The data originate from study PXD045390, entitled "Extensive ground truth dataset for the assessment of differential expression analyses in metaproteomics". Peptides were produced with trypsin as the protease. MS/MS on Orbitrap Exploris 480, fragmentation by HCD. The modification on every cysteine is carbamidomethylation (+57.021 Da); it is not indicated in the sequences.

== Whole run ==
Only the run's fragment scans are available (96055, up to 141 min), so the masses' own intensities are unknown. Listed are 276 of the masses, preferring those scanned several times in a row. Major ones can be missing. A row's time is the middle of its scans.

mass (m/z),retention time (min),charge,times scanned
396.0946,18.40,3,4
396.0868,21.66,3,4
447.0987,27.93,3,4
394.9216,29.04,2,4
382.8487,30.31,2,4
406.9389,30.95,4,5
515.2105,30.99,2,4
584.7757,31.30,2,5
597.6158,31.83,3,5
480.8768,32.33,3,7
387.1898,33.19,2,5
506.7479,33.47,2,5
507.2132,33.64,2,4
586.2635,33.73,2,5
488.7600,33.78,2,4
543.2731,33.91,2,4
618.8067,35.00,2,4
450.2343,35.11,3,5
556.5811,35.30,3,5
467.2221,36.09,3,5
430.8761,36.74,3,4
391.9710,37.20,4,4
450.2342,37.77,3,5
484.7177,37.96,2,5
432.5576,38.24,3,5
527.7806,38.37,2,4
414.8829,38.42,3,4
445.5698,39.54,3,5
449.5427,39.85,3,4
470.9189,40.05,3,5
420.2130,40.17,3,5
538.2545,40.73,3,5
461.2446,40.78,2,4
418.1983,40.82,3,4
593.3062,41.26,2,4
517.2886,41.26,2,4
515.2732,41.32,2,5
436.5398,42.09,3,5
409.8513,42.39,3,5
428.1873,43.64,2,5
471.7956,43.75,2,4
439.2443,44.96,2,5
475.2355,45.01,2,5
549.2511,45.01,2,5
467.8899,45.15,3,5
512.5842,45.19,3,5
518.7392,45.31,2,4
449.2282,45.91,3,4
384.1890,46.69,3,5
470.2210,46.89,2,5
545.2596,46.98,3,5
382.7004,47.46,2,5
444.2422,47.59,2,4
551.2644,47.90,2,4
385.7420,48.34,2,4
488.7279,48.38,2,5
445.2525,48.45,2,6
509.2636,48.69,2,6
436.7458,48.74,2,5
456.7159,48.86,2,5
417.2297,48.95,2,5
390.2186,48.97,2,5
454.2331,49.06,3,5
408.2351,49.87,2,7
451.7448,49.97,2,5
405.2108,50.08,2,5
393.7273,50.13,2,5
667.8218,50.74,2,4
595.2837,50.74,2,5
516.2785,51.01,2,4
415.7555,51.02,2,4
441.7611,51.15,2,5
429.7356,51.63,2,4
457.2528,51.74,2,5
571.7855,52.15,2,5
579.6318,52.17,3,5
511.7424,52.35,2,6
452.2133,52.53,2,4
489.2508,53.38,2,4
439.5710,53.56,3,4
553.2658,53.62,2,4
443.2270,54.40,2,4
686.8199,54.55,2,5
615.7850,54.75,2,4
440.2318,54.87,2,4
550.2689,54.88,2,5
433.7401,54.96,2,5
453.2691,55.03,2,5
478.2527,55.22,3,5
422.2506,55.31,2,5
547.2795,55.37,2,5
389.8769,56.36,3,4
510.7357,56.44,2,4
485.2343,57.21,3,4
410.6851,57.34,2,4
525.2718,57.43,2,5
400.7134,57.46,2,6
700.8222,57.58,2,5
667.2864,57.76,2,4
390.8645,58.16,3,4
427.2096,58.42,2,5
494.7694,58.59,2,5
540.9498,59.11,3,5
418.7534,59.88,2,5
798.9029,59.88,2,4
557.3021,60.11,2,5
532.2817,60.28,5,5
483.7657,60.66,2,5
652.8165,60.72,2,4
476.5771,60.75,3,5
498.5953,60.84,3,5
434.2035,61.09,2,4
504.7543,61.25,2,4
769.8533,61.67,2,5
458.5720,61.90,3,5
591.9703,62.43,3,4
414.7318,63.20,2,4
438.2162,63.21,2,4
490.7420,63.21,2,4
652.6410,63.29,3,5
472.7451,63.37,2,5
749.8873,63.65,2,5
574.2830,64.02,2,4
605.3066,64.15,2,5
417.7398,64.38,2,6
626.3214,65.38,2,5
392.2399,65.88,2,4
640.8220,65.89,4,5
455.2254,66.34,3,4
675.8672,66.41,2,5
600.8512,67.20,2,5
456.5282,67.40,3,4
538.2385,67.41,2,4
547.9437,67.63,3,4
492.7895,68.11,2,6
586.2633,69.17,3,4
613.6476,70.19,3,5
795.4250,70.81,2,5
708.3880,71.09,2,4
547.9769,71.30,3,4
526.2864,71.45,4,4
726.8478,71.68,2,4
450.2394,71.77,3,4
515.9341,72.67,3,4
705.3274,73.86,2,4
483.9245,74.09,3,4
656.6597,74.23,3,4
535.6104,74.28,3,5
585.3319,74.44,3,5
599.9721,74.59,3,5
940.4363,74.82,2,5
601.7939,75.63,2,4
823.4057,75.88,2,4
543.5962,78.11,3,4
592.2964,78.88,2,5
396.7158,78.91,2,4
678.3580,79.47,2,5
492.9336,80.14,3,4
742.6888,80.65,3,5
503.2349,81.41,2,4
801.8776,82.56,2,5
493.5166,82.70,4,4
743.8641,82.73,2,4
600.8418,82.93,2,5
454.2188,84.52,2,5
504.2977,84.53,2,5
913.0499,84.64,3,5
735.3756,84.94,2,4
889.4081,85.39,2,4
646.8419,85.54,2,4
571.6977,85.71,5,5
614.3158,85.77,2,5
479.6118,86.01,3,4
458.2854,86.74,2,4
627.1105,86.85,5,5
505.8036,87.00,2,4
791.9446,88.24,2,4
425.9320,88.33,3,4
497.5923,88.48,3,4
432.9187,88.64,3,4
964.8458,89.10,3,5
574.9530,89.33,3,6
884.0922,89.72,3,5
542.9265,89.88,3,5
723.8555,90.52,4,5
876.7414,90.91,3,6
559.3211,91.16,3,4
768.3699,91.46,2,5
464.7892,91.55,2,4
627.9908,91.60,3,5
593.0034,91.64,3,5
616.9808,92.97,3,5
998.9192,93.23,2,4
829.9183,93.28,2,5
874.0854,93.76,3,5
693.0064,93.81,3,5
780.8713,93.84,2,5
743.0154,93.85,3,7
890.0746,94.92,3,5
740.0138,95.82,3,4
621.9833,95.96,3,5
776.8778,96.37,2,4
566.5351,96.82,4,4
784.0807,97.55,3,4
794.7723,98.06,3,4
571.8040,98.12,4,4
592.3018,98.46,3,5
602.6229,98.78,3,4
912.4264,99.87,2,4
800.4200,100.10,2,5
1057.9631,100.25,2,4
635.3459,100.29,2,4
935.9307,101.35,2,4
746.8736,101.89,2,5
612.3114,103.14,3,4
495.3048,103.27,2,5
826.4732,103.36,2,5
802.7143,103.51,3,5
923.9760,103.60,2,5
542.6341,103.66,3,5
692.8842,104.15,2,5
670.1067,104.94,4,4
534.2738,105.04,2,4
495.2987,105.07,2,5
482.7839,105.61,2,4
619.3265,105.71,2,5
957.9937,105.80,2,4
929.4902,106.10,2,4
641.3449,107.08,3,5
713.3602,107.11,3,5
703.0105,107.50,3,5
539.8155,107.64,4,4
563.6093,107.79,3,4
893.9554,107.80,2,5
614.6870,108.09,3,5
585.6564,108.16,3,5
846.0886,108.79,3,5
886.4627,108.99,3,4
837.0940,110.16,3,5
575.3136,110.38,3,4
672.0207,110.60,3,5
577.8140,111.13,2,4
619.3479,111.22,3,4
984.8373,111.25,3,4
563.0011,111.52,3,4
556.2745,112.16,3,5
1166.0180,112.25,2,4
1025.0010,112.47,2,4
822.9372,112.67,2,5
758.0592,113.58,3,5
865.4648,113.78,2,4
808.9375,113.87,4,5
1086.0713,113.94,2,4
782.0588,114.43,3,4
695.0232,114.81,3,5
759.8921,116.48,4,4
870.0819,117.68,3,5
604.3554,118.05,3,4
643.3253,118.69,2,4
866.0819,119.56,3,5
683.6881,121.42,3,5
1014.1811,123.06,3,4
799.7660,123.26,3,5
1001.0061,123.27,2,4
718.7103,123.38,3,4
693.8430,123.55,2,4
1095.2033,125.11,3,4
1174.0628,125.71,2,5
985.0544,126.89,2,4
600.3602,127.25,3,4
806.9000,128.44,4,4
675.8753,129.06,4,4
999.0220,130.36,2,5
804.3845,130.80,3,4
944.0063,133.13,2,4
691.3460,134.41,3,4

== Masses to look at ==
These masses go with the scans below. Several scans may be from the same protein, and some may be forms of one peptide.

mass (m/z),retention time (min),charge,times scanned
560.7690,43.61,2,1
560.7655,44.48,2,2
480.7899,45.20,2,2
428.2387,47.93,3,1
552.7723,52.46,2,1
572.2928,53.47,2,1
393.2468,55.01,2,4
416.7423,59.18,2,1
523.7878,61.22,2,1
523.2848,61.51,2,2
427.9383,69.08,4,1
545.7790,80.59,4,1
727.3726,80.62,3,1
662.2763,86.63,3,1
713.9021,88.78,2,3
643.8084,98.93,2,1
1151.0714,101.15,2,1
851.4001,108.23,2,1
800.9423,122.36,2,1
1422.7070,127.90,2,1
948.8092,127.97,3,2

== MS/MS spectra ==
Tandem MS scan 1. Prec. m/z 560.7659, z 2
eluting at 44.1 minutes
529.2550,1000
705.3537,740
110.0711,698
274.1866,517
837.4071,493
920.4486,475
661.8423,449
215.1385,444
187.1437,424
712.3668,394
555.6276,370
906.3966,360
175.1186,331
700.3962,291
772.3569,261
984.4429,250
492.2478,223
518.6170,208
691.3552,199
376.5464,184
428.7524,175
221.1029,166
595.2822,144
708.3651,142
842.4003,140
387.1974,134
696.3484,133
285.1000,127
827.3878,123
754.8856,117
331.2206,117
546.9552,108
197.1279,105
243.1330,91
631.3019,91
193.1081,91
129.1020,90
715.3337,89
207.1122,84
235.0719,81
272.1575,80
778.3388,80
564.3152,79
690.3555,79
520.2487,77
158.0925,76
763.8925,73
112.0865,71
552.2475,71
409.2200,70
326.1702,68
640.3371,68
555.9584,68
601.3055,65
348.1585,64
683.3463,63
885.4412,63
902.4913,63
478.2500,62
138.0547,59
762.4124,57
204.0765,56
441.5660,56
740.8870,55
Assignments: 175.1186 y1+, 631.3019 y5+, 778.3388 y6+, 906.3966 y8+, 215.1385 b2+, 272.1575 b3+, 158.0925 y1-NH3+, 842.4003 y8-CH4SO+, 197.1279 b2-H2O+, 187.1437 a2+, 112.0865 immonium R-NH3
Rank 1: TLGAM(+15.99)TPEER (secure, 99%)
From: Phenylalanine--tRNA ligase alpha subunit (pheS, Q1MMP3, Rhizobium johnstonii)
Apparently also in the isolation window: HM(+15.99)EIGESFR [z=2] - 285.1000 b2+, 409.2200 y3+, 595.2822 y5+, 708.3651 y6+, 837.4071 y7+, 984.4429 y8+

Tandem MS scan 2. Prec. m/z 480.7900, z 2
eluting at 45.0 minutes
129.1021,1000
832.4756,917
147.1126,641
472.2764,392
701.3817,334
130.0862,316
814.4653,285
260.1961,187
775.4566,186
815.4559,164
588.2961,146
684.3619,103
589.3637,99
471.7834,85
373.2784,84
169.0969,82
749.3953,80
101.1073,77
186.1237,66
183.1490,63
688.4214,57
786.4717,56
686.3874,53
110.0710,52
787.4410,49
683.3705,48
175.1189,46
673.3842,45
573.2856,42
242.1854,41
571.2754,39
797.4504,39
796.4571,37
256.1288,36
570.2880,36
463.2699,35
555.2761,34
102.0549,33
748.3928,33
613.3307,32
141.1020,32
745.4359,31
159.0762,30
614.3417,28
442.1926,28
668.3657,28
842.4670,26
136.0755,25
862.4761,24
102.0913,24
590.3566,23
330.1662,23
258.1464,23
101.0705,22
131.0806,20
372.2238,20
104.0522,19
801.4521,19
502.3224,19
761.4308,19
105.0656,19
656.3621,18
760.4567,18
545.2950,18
Assignments: 147.1126 y1+, 260.1961 y2+, 373.2784 y3+, 502.3224 y4+, 688.4214 y6+, 775.4566 y7+, 832.4756 y8+, 186.1237 b2+, 372.2238 b4+, 588.2961 b6+, 701.3817 b7+, 814.4653 b8+, 129.1021 y1-H2O+, 130.0862 y1-NH3+, 242.1854 y2-H2O+, 815.4559 y8-NH3+, 169.0969 b2-NH3+, 256.1288 b3-NH3+, 570.2880 b6-H2O+, 571.2754 b6-NH3+, 683.3705 b7-H2O+, 684.3619 b7-NH3+, 796.4571 b8-H2O+, 101.1073 a1+, 673.3842 a7+, 786.4717 a8+, 471.7834 precursor-H2O++, 472.2764 precursor-NH3++, 330.1662 internal-SEL, 102.0549 immonium E
Rank 1: KGSVSELLK (secure, 99%)
From: Phenylalanine--tRNA ligase alpha subunit (pheS, Q1MMP3, Rhizobium johnstonii)

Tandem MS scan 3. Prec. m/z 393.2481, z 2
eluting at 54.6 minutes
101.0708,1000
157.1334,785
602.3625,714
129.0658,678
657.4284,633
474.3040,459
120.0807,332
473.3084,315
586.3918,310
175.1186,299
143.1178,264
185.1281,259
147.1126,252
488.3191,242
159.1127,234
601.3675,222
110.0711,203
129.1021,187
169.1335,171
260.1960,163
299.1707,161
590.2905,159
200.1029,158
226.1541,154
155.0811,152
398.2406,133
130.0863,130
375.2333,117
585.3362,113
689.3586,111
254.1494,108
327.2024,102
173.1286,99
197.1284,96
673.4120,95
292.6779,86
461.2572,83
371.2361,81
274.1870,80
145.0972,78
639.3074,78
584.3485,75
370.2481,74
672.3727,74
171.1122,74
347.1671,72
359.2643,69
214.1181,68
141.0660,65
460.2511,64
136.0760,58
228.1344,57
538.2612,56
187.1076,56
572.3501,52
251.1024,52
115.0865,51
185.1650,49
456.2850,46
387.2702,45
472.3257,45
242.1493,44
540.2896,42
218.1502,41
Assignments: 147.1126 y1+, 260.1960 y2+, 359.2643 y3+, 473.3084 y4+, 586.3918 y5+, 657.4284 y6+, 129.0658 b2+, 200.1029 b3+, 129.1021 y1-H2O+, 130.0863 y1-NH3+, 456.2850 y4-NH3+, 101.0708 a2+, 299.1707 internal-AIN, 327.2024 internal-INV, 398.2406 internal-AINV
Rank 1: GAAINVLK (probable, 95%)
From: Phenylalanine--tRNA ligase alpha subunit (pheS, Q1MMP3, Rhizobium johnstonii)

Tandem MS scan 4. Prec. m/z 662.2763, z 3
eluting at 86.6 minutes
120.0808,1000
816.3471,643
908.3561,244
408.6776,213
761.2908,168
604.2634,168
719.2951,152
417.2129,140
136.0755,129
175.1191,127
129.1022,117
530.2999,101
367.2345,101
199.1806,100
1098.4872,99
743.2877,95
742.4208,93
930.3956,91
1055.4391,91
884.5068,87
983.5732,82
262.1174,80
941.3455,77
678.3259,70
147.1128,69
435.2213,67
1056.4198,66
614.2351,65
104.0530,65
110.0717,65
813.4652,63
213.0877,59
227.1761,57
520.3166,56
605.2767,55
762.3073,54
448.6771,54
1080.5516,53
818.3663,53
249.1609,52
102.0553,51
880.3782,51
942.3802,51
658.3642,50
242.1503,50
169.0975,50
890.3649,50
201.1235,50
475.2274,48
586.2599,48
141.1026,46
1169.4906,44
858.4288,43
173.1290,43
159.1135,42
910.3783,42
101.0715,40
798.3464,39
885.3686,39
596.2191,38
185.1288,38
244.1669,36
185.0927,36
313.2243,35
Assignments: 175.1191 y1+, 475.2274 y4+, 604.2634 y5+, 719.2951 y6+, 816.3471 y7+, 408.6776 y7++, 930.3956 y8+, 614.2351 b5+, 761.2908 b6+, 908.3561 b7+, 1055.4391 b8+, 1169.4906 b9+, 586.2599 y5-H2O+, 798.3464 y7-H2O+, 596.2191 b5-H2O+, 743.2877 b6-H2O+, 890.3649 b7-H2O+, 102.0553 a1+, 185.0927 internal-PD-CO, 213.0877 internal-PD, 262.1174 internal-FN, 104.0530 immonium M, 110.0717 immonium H, 120.0808 immonium F
Rank 1: EMHDTFFFNPDENGER (secure, 99%)
From: Phenylalanine--tRNA ligase alpha subunit (pheS, Q1MMP3, Rhizobium johnstonii)

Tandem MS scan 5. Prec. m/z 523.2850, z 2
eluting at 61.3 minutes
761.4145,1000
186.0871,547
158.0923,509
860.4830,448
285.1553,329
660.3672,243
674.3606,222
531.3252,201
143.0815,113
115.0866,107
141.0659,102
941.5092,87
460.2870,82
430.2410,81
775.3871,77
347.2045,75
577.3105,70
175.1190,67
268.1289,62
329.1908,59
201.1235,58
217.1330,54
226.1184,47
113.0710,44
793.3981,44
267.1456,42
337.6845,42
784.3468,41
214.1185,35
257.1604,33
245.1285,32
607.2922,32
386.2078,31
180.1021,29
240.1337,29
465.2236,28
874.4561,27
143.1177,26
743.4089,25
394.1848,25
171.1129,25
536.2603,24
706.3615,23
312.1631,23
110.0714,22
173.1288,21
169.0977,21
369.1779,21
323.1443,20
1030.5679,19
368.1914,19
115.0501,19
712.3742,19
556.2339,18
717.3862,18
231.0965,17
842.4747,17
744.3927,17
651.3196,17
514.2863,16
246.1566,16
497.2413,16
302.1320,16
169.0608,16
Assignments: 175.1190 y1+, 246.1566 y2+, 347.2045 y3+, 460.2870 y4+, 531.3252 y5+, 660.3672 y6+, 761.4145 y7+, 860.4830 y8+, 186.0871 b2+, 285.1553 b3+, 386.2078 b4+, 329.1908 y3-H2O+, 743.4089 y7-H2O+, 744.3927 y7-NH3+, 842.4747 y8-H2O+, 169.0608 b2-NH3+, 267.1456 b3-H2O+, 268.1289 b3-NH3+, 368.1914 b4-H2O+, 369.1779 b4-NH3+, 158.0923 a2+, 257.1604 a3+, 143.1177 internal-AV-CO, 171.1129 internal-AV, 173.1288 internal-VT-CO, 201.1235 internal-VT, 231.0965 internal-TE, 302.1320 internal-TEA
Rank 1: NAVTEALTAR (probable, 95%)
From: Phenylalanine--tRNA ligase alpha subunit (pheS, Q1MMP3, Rhizobium johnstonii)

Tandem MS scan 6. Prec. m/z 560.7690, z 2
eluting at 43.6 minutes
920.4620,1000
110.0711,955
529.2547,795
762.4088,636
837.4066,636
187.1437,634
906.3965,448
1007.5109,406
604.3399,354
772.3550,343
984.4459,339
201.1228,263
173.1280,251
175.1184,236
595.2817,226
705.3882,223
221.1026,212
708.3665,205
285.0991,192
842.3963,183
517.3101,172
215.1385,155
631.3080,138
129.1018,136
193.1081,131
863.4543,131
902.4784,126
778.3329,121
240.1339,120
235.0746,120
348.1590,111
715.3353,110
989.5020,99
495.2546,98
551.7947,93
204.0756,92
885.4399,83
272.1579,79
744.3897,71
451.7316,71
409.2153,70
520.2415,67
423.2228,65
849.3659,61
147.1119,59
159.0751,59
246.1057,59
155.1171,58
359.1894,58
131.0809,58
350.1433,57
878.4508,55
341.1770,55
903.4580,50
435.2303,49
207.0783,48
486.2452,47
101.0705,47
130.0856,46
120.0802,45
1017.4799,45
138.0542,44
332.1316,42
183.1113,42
Same precursor as scan 1 and at about the same time. Recurring here: that scan's b2+, b3+, y1+, y5+, y6+ and y8+.
Assignments: 175.1184 y1+, 631.3080 y5+, 778.3329 y6+, 849.3659 y7+, 906.3965 y8+, 215.1385 b2+, 272.1579 b3+, 842.3963 y8-CH4SO+, 187.1437 a2+
Rank 1: TLGAM(+15.99)TPEER (secure, 99%)
From: Phenylalanine--tRNA ligase alpha subunit (pheS, Q1MMP3, Rhizobium johnstonii)
Apparently also in the isolation window: LSGTGTSGATLR [z=2] - 201.1228 b2+, 359.1894 b4+, 517.3101 y5+, 604.3399 y6+, 705.3882 y7+, 762.4088 y8+, 863.4543 y9+, 1007.5109 y11+

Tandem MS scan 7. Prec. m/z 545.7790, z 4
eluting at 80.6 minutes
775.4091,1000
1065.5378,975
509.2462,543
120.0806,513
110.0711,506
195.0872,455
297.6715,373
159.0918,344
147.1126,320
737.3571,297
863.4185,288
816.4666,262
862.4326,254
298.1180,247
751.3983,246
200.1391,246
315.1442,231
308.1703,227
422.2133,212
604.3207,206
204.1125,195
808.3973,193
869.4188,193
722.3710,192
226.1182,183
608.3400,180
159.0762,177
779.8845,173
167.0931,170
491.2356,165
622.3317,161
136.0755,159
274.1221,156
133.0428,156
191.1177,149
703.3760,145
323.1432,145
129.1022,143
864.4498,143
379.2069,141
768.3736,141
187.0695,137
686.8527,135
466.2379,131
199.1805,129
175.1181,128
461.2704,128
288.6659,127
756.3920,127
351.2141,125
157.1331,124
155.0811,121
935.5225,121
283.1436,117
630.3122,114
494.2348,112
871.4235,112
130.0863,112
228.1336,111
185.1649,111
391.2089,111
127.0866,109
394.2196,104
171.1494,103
Assignments: 147.1126 y1+, 461.2704 y4+, 608.3400 y5+, 768.3736 y6+, 869.4188 y7+, 1065.5378 y9+, 630.3122 y11++, 686.8527 y12++, 722.3710 y13++, 779.8845 y14++, 323.1432 b4+, 422.2133 b5+, 509.2462 b6+, 622.3317 b7+, 737.3571 b8+, 808.3973 b9+, 129.1022 y1-H2O+, 130.0863 y1-NH3+, 871.4235 y16-NH3++, 491.2356 b6-H2O+, 604.3207 b7-H2O+, 394.2196 a5+, 159.0762 internal-DA-CO, 167.0931 internal-GH-CO, 187.0695 internal-DA, 195.0872 internal-GH, 308.1703 internal-AHV, 379.2069 internal-ALGH, 391.2089 internal-GHPV, 110.0711 immonium H, 120.0806 immonium F, 133.0428 immonium C(cam)
Rank 1: GGAHVSIDALGHPVTCFNSIK (secure, 99%)
From: Alcohol dehydrogenase (RL1325, Q1MJN8, Rhizobium johnstonii)

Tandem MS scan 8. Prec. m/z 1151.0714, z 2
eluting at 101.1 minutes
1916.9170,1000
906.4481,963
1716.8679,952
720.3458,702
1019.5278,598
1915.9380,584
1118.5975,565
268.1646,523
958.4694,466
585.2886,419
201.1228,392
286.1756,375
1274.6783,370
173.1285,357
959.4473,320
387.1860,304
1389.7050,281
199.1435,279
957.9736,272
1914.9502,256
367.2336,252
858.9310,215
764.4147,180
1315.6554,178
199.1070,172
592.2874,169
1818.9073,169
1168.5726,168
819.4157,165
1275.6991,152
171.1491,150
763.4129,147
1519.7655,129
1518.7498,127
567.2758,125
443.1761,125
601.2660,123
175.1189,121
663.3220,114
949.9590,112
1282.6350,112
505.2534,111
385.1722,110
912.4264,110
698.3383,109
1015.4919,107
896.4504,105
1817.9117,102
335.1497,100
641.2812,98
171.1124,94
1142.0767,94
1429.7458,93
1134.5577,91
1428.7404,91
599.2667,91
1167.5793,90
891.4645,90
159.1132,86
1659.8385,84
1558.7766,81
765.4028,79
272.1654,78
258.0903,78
Assignments: 175.1189 y1+, 335.1497 y2+, 505.2534 y4+, 592.2874 y5+, 663.3220 y6+, 720.3458 y7+, 819.4157 y8+, 906.4481 y9+, 1019.5278 y10+, 1118.5975 y11+, 1274.6783 y13+, 1389.7050 y14+, 1518.7498 y15+, 1716.8679 y17+, 858.9310 y17++, 1817.9117 y18+, 1914.9502 y19+, 957.9736 y19++, 1015.4919 y20++, 201.1228 b2+, 272.1654 b3+, 387.1860 b4+, 585.2886 b6+, 912.4264 b9+, 567.2758 b6-H2O+, 173.1285 a2+, 1142.0767 precursor-H2O++, 171.1124 internal-VA, 199.1070 internal-PT, 385.1722 internal-ADPT, 443.1761 internal-PTED, 599.2667 internal-PTEDGV, 958.4694 y19++ M+1, 1519.7655 y15+ M+1, 1818.9073 y18+ M+1
Rank 1: TVADPTPTEDGVVISVGASGLCR (secure, 99%)
From: Alcohol dehydrogenase (RL1325, Q1MJN8, Rhizobium johnstonii)
Apparently also in the isolation window: VVSVPCTELFFEQPEAYRK [z=2] - 199.1435 b2+, 286.1756 b3+, 763.4129 y6+, 891.4645 y7+, 1167.5793 y9+

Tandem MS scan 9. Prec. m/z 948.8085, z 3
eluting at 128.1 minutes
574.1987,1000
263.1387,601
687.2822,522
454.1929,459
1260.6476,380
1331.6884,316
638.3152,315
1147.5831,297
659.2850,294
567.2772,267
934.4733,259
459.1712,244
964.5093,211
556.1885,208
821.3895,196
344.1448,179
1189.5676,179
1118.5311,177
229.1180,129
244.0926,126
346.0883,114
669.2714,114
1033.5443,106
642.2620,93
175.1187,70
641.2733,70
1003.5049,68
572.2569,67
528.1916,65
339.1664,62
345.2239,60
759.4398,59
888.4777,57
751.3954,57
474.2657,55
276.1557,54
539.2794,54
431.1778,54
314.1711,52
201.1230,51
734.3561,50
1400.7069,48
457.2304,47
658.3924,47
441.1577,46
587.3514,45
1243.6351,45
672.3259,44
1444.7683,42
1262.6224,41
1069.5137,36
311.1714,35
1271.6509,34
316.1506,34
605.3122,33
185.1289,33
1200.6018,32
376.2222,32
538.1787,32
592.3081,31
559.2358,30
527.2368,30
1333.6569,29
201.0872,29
Assignments: 175.1187 y1+, 345.2239 y3+, 474.2657 y4+, 587.3514 y5+, 658.3924 y6+, 759.4398 y7+, 888.4777 y8+, 1003.5049 y9+, 1118.5311 y10+, 1189.5676 y11+, 316.1506 b3+, 431.1778 b4+, 559.2358 b5+, 672.3259 b6+, 1200.6018 b11+, 1271.6509 b12+, 1069.5137 b10-H2O+
Rank 1: SDIDQLNTSLLAEIAAADDETALEAVR (probable, 90%)
From: Phenylalanine--tRNA ligase alpha subunit (pheS, Q1MMP3, Rhizobium johnstonii)

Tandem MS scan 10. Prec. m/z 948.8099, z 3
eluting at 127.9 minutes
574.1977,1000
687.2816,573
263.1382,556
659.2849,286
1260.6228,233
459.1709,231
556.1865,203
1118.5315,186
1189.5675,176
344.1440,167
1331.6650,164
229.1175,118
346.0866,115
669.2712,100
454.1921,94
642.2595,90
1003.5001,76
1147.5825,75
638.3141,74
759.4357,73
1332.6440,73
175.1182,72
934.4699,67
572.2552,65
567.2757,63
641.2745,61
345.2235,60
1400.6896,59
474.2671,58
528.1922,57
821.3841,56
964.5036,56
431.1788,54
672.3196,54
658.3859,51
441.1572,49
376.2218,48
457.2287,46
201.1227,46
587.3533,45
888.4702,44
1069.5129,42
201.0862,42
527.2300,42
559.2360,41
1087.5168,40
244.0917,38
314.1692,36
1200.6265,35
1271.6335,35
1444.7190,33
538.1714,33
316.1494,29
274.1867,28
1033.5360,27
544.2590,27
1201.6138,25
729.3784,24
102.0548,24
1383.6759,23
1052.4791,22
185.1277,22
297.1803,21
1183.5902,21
The same precursor as scan 9 and at about the same time. Shared peaks include that scan's y4+, y5+, y6+, y7+, y8+, y9+, y10+ and y11+.
Assignments: 175.1182 y1+, 274.1867 y2+, 345.2235 y3+, 474.2671 y4+, 587.3533 y5+, 658.3859 y6+, 759.4357 y7+, 888.4702 y8+, 1003.5001 y9+, 1118.5315 y10+, 1189.5675 y11+, 1260.6228 y12+, 1444.7190 y14+, 316.1494 b3+, 431.1788 b4+, 559.2360 b5+, 672.3196 b6+, 1087.5168 b10+, 1200.6265 b11+, 1271.6335 b12+, 1400.6896 b13+, 1069.5129 b10-H2O+, 1183.5902 b11-NH3+, 1383.6759 b13-NH3+, 314.1692 internal-LAE, 344.1440 internal-DID, 102.0548 immonium E
Rank 1: SDIDQLNTSLLAEIAAADDETALEAVR (secure, 99%)
From: Phenylalanine--tRNA ligase alpha subunit (pheS, Q1MMP3, Rhizobium johnstonii)

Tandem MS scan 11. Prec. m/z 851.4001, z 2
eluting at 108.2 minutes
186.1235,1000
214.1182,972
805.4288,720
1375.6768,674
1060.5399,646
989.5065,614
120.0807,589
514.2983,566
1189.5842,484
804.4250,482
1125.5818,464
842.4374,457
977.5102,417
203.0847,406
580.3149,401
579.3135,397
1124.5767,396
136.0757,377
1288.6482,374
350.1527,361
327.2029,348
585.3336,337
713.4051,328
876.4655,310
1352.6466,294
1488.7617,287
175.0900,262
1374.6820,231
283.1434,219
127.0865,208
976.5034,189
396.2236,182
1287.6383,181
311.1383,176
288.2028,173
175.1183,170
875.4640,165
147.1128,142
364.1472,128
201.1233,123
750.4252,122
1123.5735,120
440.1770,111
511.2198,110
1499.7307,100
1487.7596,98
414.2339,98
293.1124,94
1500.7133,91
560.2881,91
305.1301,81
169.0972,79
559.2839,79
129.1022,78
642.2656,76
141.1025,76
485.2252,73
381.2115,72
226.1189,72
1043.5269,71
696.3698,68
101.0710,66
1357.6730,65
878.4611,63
Assignments: 175.1183 y1+, 288.2028 y2+, 514.2983 y4+, 585.3336 y5+, 842.4374 y7+, 989.5065 y8+, 1060.5399 y9+, 1189.5842 y10+, 1352.6466 y11+, 203.0847 b2+, 350.1527 b3+, 642.2656 b5+, 696.3698 y6-NH3+, 175.0900 a2+, 364.1472 internal-YEA, 511.2198 internal-FYEA, 101.0710 immonium Q, 120.0807 immonium F, 136.0757 immonium Y
Rank 1: AMFYEAFEQAPEIR (secure, 99%)
From: Alcohol dehydrogenase (RL1325, Q1MJN8, Rhizobium johnstonii)
Apparently also in the isolation window: NVLSYFTAPQPTSFK [z=2] - 147.1128 y1+, 214.1182 b2+, 327.2029 b3+, 381.2115 y3+, 414.2339 b4+, 579.3135 y5+, 804.4250 y7+, 875.4640 y8+, 976.5034 y9+, 1123.5735 y10+

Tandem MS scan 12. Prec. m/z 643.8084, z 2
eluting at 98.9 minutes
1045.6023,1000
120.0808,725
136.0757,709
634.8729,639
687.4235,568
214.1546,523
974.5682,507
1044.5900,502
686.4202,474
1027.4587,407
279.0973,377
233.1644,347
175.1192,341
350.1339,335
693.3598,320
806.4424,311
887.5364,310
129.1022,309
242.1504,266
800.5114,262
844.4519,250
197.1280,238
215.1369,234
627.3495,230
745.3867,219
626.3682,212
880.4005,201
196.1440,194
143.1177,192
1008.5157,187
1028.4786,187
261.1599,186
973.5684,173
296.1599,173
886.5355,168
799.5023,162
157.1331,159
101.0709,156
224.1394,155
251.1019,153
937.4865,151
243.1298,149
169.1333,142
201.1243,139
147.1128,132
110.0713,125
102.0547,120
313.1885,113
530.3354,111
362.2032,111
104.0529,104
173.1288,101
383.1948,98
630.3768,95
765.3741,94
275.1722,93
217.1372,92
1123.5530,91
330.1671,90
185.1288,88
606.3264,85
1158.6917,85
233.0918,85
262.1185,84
Assignments: 147.1128 y1+, 275.1722 y3+, 362.2032 y4+, 606.3264 y6+, 693.3598 y7+, 806.4424 y8+, 937.4865 y9+, 1008.5157 y10+, 1123.5530 y11+, 279.0973 b2+, 350.1339 b3+, 129.1022 y1-H2O+, 251.1019 a2+, 104.0529 immonium M, 136.0757 immonium Y
Rank 1: YDAMLSMLSAGK (probable, 95%)
From: Alcohol dehydrogenase (RL1325, Q1MJN8, Rhizobium johnstonii)
Apparently also in the isolation window: QLASSLGVELLR [z=2] - 175.1192 y1+, 242.1504 b2+, 313.1885 b3+, 686.4202 y6+, 799.5023 y7+, 886.5355 y8+, 973.5684 y9+

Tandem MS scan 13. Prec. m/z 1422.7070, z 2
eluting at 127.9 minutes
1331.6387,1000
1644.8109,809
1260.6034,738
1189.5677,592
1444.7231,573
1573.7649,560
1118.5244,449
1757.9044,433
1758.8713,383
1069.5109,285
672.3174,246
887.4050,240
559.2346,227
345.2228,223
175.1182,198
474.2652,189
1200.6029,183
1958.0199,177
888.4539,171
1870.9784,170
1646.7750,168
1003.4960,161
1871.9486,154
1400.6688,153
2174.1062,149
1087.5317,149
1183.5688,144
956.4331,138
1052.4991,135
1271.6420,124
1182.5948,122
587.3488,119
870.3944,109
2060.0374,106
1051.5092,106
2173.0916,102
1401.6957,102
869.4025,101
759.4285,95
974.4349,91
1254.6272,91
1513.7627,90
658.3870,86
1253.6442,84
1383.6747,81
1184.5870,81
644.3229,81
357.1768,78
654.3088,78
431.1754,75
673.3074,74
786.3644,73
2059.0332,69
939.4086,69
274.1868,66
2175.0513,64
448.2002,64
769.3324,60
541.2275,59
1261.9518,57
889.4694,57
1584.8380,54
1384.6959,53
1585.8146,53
The same neutral mass as scan 9, in a different charge state and at about the same time. Shared peaks include that scan's y3+, y4+, y5+, y6+, y7+, y9+, y10+ and y11+.
Assignments: 175.1182 y1+, 274.1868 y2+, 345.2228 y3+, 474.2652 y4+, 587.3488 y5+, 658.3870 y6+, 759.4285 y7+, 1003.4960 y9+, 1118.5244 y10+, 1189.5677 y11+, 1260.6034 y12+, 1331.6387 y13+, 1444.7231 y14+, 1573.7649 y15+, 1644.8109 y16+, 1757.9044 y17+, 1870.9784 y18+, 1958.0199 y19+, 2059.0332 y20+, 2173.0916 y21+, 431.1754 b4+, 559.2346 b5+, 672.3174 b6+, 786.3644 b7+, 887.4050 b8+, 974.4349 b9+, 1087.5317 b10+, 1200.6029 b11+, 1271.6420 b12+, 1400.6688 b13+, 1513.7627 b14+, 541.2275 b5-H2O+, 654.3088 b6-H2O+, 769.3324 b7-NH3+, 869.4025 b8-H2O+, 870.3944 b8-NH3+, 956.4331 b9-H2O+, 1069.5109 b10-H2O+, 1182.5948 b11-H2O+, 1183.5688 b11-NH3+, 1253.6442 b12-H2O+, 1254.6272 b12-NH3+, 1383.6747 b13-NH3+, 644.3229 a6+, 357.1768 internal-IDQ, 2060.0374 y20+ M+1, 2174.1062 y21+ M+1
Rank 1: SDIDQLNTSLLAEIAAADDETALEAVR (secure, 99%)
From: Phenylalanine--tRNA ligase alpha subunit (pheS, Q1MMP3, Rhizobium johnstonii)

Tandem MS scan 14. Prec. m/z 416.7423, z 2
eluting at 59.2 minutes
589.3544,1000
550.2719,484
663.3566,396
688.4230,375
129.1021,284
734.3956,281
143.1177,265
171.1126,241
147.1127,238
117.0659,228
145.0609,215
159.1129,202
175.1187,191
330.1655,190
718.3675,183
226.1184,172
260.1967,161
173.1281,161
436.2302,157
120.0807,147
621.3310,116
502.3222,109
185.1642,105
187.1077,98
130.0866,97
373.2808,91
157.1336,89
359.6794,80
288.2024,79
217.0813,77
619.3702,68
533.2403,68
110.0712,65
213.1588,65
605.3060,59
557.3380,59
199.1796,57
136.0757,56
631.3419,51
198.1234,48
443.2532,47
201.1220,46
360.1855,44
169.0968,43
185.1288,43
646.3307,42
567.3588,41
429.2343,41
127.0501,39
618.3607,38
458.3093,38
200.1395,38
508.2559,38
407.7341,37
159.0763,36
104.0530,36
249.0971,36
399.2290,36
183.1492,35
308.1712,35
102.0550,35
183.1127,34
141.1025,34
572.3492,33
Compared with scan 2, the neutral mass is about 128.10 Da lighter. Shared peaks include scan 2's y1+, y2+, y3+, y4+ and y6+.
Assignments: 147.1127 y1+, 260.1967 y2+, 373.2808 y3+, 502.3222 y4+, 589.3544 y5+, 688.4230 y6+, 145.0609 b2+, 129.1021 y1-H2O+, 130.0866 y1-NH3+, 127.0501 b2-H2O+, 226.1184 b3-H2O+, 117.0659 a2+, 407.7341 precursor-H2O++, 330.1655 internal-SEL, 429.2343 internal-VSEL, 443.2532 internal-SELL, 102.0550 immonium E
Rank 1: GSVSELLK (secure, 99%)
From: Phenylalanine--tRNA ligase alpha subunit (pheS, Q1MMP3, Rhizobium johnstonii)

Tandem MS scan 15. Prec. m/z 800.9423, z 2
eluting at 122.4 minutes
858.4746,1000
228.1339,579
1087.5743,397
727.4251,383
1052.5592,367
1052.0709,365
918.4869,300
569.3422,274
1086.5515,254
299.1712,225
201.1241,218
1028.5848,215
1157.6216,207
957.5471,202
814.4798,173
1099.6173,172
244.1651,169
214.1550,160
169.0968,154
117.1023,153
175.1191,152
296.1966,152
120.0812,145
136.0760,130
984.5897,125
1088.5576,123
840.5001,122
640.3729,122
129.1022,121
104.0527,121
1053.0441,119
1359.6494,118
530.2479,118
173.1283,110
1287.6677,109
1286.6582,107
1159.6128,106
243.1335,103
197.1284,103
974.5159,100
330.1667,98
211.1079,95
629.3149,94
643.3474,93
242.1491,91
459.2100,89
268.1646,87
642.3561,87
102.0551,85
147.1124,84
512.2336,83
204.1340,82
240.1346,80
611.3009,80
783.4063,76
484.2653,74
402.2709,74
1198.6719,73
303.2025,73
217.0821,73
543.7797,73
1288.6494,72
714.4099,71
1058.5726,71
Assignments: 147.1124 y1+, 858.4746 y8+, 957.5471 y9+, 1028.5848 y10+, 1157.6216 y11+, 1286.6582 y12+, 201.1241 b2+, 129.1022 y1-H2O+, 296.1966 b3-H2O+, 173.1283 a2+, 268.1646 internal-AVP, 330.1667 internal-SLE, 459.2100 internal-SLEE, 102.0551 immonium E, 104.0527 immonium M, 1287.6677 y12+ M+1
Rank 1: ISLEEAVPALMALDK picked at isotope +1 (uncertain, 50%) or ISIEEAVPALMALDK picked at isotope +1 (uncertain, 50%)
From: Alcohol dehydrogenase (RL1325, Q1MJN8, Rhizobium johnstonii)

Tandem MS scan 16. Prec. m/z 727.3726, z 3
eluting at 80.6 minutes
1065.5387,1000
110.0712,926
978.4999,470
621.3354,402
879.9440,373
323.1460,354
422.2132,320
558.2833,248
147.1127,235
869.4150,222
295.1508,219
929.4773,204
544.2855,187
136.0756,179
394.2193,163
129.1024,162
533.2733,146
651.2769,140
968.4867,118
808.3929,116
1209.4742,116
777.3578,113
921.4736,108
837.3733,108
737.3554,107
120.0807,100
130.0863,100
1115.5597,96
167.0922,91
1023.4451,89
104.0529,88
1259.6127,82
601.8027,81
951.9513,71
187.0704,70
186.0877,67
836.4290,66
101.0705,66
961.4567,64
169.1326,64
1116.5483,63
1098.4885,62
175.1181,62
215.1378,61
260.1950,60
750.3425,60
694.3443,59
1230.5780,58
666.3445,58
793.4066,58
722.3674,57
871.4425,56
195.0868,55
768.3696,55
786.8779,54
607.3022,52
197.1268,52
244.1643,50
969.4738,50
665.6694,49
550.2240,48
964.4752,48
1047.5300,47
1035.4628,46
The same neutral mass as scan 7, at another charge and at about the same time. The peaks in common include scan 7's b5+, b8+, b9+, y1+, y6+, y7+, y9+ and y13++.
Assignments: 147.1127 y1+, 260.1950 y2+, 768.3696 y6+, 869.4150 y7+, 968.4867 y8+, 1065.5387 y9+, 533.2733 y9++, 601.8027 y10++, 1259.6127 y11+, 722.3674 y13++, 836.4290 y15++, 879.9440 y16++, 929.4773 y17++, 665.6694 y18+++, 186.0877 b3+, 323.1460 b4+, 422.2132 b5+, 737.3554 b8+, 808.3929 b9+, 921.4736 b10+, 978.4999 b11+, 1115.5597 b12+, 558.2833 b12++, 786.8779 b16++, 129.1024 y1-H2O+, 130.0863 y1-NH3+, 1047.5300 y9-H2O+, 951.9513 b19-H2O++, 295.1508 a4+, 394.2193 a5+, 167.0922 internal-GH-CO, 169.1326 internal-PV-CO, 187.0704 internal-DA, 195.0868 internal-GH, 197.1268 internal-PV, 110.0712 immonium H, 120.0807 immonium F
Rank 1: GGAHVSIDALGHPVTCFNSIK (secure, 99%)
From: Alcohol dehydrogenase (RL1325, Q1MJN8, Rhizobium johnstonii)

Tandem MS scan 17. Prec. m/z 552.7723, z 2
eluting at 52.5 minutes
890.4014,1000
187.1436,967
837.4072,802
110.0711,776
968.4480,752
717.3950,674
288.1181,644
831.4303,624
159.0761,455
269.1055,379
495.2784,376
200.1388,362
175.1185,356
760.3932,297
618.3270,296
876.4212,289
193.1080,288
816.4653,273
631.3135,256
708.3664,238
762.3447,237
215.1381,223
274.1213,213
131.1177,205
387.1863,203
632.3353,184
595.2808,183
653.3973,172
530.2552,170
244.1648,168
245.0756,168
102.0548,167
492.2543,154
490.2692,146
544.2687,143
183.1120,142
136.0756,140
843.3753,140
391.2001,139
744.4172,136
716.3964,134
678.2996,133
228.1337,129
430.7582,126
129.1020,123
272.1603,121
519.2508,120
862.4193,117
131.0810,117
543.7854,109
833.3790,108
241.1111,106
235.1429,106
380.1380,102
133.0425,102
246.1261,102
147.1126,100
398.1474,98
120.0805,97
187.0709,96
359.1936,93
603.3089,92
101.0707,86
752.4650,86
Against scan 1, this peptide measures about 15.99 Da lighter. Recurring here: that scan's b2+, b3+ and y1+. Moved by the same mass: scan 1's y6+ to 762.3447, y8+ to 890.4014.
Assignments: 175.1185 y1+, 530.2552 y4+, 762.3447 y6+, 833.3790 y7+, 890.4014 y8+, 215.1381 b2+, 272.1603 b3+, 187.1436 a2+, 244.1648 a3+, 102.0548 immonium E
Rank 1: TLGAMTPEER (secure, 99%)
From: Phenylalanine--tRNA ligase alpha subunit (pheS, Q1MMP3, Rhizobium johnstonii)
Apparently also in the isolation window: TGEVVQVM(+15.99)PK [z=2] - 147.1126 y1+, 159.0761 b2+, 288.1181 b3+, 387.1863 b4+, 391.2001 y3+, 490.2692 y4+, 618.3270 y5+, 717.3950 y6+, 816.4653 y7+

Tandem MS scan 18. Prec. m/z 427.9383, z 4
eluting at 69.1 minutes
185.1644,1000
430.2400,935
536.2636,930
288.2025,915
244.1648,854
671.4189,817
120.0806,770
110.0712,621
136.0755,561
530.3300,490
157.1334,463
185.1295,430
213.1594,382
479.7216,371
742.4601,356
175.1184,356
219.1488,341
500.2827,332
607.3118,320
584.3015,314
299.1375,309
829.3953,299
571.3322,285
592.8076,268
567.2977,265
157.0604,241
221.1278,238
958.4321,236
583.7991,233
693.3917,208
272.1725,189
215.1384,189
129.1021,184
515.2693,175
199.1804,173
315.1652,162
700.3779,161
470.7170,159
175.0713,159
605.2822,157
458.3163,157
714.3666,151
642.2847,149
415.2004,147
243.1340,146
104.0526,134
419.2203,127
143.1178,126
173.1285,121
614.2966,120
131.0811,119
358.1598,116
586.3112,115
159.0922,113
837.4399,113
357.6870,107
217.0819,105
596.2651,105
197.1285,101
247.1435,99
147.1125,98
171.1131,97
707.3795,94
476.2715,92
Assignments: 175.1184 y1+, 288.2025 y2+, 500.2827 y4+, 470.7170 y8++, 175.0713 a2+, 104.0526 immonium M, 110.0712 immonium H, 159.0922 immonium W
Rank 1: SDWHGWMGHDPDIR (probable, 90%)
From: Alcohol dehydrogenase (RL1325, Q1MJN8, Rhizobium johnstonii)
Apparently also in the isolation window: VLLEDFHPASR [z=3] - 213.1594 b2+, 430.2400 y4+, 567.2977 y5+, 714.3666 y6+, 829.3953 y7+, 958.4321 y8+

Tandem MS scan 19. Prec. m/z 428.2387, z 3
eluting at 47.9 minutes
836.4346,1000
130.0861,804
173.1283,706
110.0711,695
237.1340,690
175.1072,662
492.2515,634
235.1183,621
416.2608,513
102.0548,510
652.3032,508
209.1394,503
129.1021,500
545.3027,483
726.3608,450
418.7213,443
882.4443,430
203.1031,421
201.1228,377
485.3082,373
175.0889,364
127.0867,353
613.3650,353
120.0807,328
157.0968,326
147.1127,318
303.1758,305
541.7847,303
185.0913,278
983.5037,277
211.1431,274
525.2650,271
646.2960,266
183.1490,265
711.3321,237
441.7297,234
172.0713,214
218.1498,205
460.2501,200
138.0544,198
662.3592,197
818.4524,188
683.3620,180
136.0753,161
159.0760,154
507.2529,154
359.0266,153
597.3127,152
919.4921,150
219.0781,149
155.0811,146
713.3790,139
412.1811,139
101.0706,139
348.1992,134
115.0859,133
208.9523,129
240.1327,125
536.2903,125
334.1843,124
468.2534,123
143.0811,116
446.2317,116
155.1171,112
Assignments: 303.1758 y3+, 416.2608 y4+, 545.3027 y5+, 836.4346 y8+, 418.7213 y8++, 468.2534 y9++, 211.1431 b2+, 348.1992 b3+, 183.1490 a2+, 334.1843 internal-PHV, 102.0548 immonium E, 110.0711 immonium H
Rank 1: LPHVPGHELAGR (secure, 99%)
From: Alcohol dehydrogenase (RL1325, Q1MJN8, Rhizobium johnstonii)

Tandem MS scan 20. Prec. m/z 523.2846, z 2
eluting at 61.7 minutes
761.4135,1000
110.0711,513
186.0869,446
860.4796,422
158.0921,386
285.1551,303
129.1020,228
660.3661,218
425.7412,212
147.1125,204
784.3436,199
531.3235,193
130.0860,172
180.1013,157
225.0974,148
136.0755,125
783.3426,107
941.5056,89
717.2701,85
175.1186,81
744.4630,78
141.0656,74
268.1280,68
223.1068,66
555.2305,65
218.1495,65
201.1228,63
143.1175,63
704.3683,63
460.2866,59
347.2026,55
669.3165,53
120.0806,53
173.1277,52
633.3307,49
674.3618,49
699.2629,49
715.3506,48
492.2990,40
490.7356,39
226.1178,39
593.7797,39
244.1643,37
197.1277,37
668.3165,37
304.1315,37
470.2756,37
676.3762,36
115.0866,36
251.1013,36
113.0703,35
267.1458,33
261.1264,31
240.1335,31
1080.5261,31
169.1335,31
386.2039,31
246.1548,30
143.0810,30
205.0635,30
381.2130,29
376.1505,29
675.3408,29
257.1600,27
The same precursor as scan 5 and at about the same time. Recurring here: scan 5's y1+, y2+, y3+, y4+, y5+, y6+, y7+ and y8+.
Assignments: 175.1186 y1+, 246.1548 y2+, 347.2026 y3+, 460.2866 y4+, 531.3235 y5+, 660.3661 y6+, 761.4135 y7+, 381.2130 y7++, 860.4796 y8+, 186.0869 b2+, 285.1551 b3+, 386.2039 b4+, 267.1458 b3-H2O+, 268.1280 b3-NH3+, 158.0921 a2+, 257.1600 a3+, 173.1277 internal-VT-CO, 201.1228 internal-VT
Rank 1: NAVTEALTAR (probable, 95%)
From: Phenylalanine--tRNA ligase alpha subunit (pheS, Q1MMP3, Rhizobium johnstonii)
Apparently also in the isolation window: LM(+15.99)DIGCYR [z=2] - 261.1264 b2+, 376.1505 b3+, 555.2305 y4+, 668.3165 y5+, 783.3426 y6+

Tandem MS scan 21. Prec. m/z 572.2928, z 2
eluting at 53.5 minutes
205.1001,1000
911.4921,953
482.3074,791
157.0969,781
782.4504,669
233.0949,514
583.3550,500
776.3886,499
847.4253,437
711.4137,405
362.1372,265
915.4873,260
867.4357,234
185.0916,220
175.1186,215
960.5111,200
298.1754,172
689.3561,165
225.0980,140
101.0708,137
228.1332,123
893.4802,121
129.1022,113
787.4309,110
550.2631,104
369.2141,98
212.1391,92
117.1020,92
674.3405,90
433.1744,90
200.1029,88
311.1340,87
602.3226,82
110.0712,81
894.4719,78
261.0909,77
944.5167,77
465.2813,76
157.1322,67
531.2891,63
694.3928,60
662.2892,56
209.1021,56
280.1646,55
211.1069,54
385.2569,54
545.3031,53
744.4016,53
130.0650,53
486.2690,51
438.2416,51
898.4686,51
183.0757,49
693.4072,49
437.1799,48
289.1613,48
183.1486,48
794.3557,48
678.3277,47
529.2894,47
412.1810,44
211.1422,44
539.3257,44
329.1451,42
Assignments: 175.1186 y1+, 385.2569 y3+, 482.3074 y4+, 583.3550 y5+, 711.4137 y6+, 782.4504 y7+, 911.4921 y8+, 233.0949 b2+, 362.1372 b3+, 433.1744 b4+, 465.2813 y4-NH3+, 693.4072 y6-H2O+, 694.3928 y6-NH3+, 893.4802 y8-H2O+, 894.4719 y8-NH3+, 205.1001 a2+, 183.1486 internal-PI-CO, 200.1029 internal-AQ, 211.1422 internal-PI, 261.0909 internal-ME, 311.1340 internal-EAQ-H2O, 329.1451 internal-EAQ, 101.0708 immonium Q
Rank 1: TMEAQTPPIR (secure, 99%)
From: Phenylalanine--tRNA ligase alpha subunit (pheS, Q1MMP3, Rhizobium johnstonii)
Apparently also in the isolation window: SPLASSAIEGGR [z=2] - 185.0916 b2+, 289.1613 y3+, 298.1754 b3+, 369.2141 b4+, 531.2891 y5+, 602.3226 y6+, 689.3561 y7+, 776.3886 y8+, 847.4253 y9+, 960.5111 y10+

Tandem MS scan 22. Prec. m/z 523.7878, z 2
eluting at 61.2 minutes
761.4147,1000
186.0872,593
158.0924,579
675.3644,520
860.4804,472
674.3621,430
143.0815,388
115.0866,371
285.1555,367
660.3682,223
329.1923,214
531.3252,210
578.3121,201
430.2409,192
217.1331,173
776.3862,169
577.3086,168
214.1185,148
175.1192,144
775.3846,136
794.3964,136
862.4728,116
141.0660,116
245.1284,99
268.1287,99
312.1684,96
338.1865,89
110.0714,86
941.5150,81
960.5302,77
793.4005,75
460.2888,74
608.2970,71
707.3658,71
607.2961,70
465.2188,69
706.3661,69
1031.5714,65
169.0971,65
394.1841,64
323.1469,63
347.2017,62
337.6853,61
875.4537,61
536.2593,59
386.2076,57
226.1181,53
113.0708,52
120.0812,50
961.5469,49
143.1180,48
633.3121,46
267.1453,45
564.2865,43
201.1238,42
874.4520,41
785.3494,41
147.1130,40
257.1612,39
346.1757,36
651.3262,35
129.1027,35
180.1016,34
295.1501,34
Assignments: 175.1192 y1+, 347.2017 y3+, 460.2888 y4+, 531.3252 y5+, 660.3682 y6+, 761.4147 y7+, 860.4804 y8+, 186.0872 b2+, 285.1555 b3+, 386.2076 b4+, 329.1923 y3-H2O+, 267.1453 b3-H2O+, 268.1287 b3-NH3+, 158.0924 a2+, 257.1612 a3+, 201.1238 internal-VT
Rank 1: NAVTEALTAR picked at isotope +1 (uncertain, 55%) or NAVTEALATR picked at isotope +1 (uncertain, 40%)
From: Phenylalanine--tRNA ligase alpha subunit (pheS, Q1MMP3, Rhizobium johnstonii), if the peptide is right

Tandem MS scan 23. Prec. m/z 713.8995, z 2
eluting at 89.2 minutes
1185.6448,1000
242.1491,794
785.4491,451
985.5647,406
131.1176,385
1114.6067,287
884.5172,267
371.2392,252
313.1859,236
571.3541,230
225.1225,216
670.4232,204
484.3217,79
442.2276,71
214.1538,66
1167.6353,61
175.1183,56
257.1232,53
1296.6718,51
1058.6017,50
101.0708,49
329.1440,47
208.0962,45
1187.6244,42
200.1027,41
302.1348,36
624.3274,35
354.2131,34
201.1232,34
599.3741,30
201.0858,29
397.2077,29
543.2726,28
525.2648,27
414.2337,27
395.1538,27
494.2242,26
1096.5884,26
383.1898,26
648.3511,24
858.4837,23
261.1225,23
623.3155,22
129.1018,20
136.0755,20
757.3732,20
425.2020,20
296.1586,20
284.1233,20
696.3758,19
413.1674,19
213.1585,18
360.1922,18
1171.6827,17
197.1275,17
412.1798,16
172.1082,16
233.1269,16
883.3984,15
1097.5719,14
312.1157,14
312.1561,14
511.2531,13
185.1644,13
Assignments: 175.1183 y1+, 371.2392 y3+, 484.3217 y4+, 571.3541 y5+, 670.4232 y6+, 785.4491 y7+, 884.5172 y8+, 985.5647 y9+, 1114.6067 y10+, 1185.6448 y11+, 242.1491 b2+, 313.1859 b3+, 442.2276 b4+, 543.2726 b5+, 757.3732 b7+, 354.2131 y3-NH3+, 1096.5884 y10-H2O+, 1097.5719 y10-NH3+, 1167.6353 y11-H2O+, 1296.6718 y12-NH3+, 648.3511 y12-H2O++, 225.1225 b2-NH3+, 296.1586 b3-NH3+, 425.2020 b4-NH3+, 525.2648 b5-H2O+, 624.3274 b6-H2O+, 214.1538 a2+, 414.2337 a4+, 172.1082 internal-QA-CO, 197.1275 internal-PV, 200.1027 internal-QA, 201.0858 internal-AE, 201.1232 internal-TV, 284.1233 internal-AET-H2O, 302.1348 internal-AET, 329.1440 internal-QAE, 101.0708 immonium Q
Rank 1: LQAETVDVSLPVR (secure, 99%)
From: Phenylalanine--tRNA ligase alpha subunit (pheS, Q1MMP3, Rhizobium johnstonii)

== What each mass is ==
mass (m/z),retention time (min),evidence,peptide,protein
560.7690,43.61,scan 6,TLGAM(+15.99)TPEER,pheS
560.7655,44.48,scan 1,TLGAM(+15.99)TPEER,pheS
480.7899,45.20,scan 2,KGSVSELLK,pheS
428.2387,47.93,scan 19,LPHVPGHELAGR,Alcohol dehydrogenase (Q1MJN8)
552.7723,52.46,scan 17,TLGAMTPEER,pheS
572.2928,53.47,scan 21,TMEAQTPPIR,pheS
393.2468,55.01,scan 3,GAAINVLK,pheS
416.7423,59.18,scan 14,GSVSELLK,pheS
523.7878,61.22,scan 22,NAVTEALTAR picked at isotope +1 (uncertain),"pheS, if the peptide is right"
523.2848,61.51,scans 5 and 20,NAVTEALTAR,pheS
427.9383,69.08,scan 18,SDWHGWMGHDPDIR,Alcohol dehydrogenase (Q1MJN8)
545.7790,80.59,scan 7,GGAHVSIDALGHPVTCFNSIK,Alcohol dehydrogenase (Q1MJN8)
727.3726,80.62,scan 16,GGAHVSIDALGHPVTCFNSIK,Alcohol dehydrogenase (Q1MJN8)
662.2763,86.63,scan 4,EMHDTFFFNPDENGER,pheS
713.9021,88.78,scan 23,LQAETVDVSLPVR,pheS
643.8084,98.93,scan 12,YDAMLSMLSAGK,Alcohol dehydrogenase (Q1MJN8)
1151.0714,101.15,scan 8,TVADPTPTEDGVVISVGASGLCR,Alcohol dehydrogenase (Q1MJN8)
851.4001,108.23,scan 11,AMFYEAFEQAPEIR,Alcohol dehydrogenase (Q1MJN8)
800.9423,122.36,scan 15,ISLEEAVPALMALDK picked at isotope +1 (I or L uncertain),Alcohol dehydrogenase (Q1MJN8)
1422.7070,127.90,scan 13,SDIDQLNTSLLAEIAAADDETALEAVR,pheS
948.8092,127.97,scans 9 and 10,SDIDQLNTSLLAEIAAADDETALEAVR,pheS

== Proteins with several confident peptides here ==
- Scans 1, 2, 3, 4, 5, 6, 9, 10, 13, 14, 17, 20, 21 and 23: 9 peptides of Phenylalanine--tRNA ligase alpha subunit (pheS, Q1MMP3, Rhizobium johnstonii). These scans cover residues 2-28, 35-53, 57-74, 87-99, 155-170 and 184-193 of its 360 residues. Scan 22 may belong here too.
- Scans 7, 8, 11, 12, 15, 16, 18 and 19: 7 peptides of Alcohol dehydrogenase (RL1325, Q1MJN8, Rhizobium johnstonii). These scans cover residues 3-65, 232-252, 298-309 and 320-334 of its 347 residues.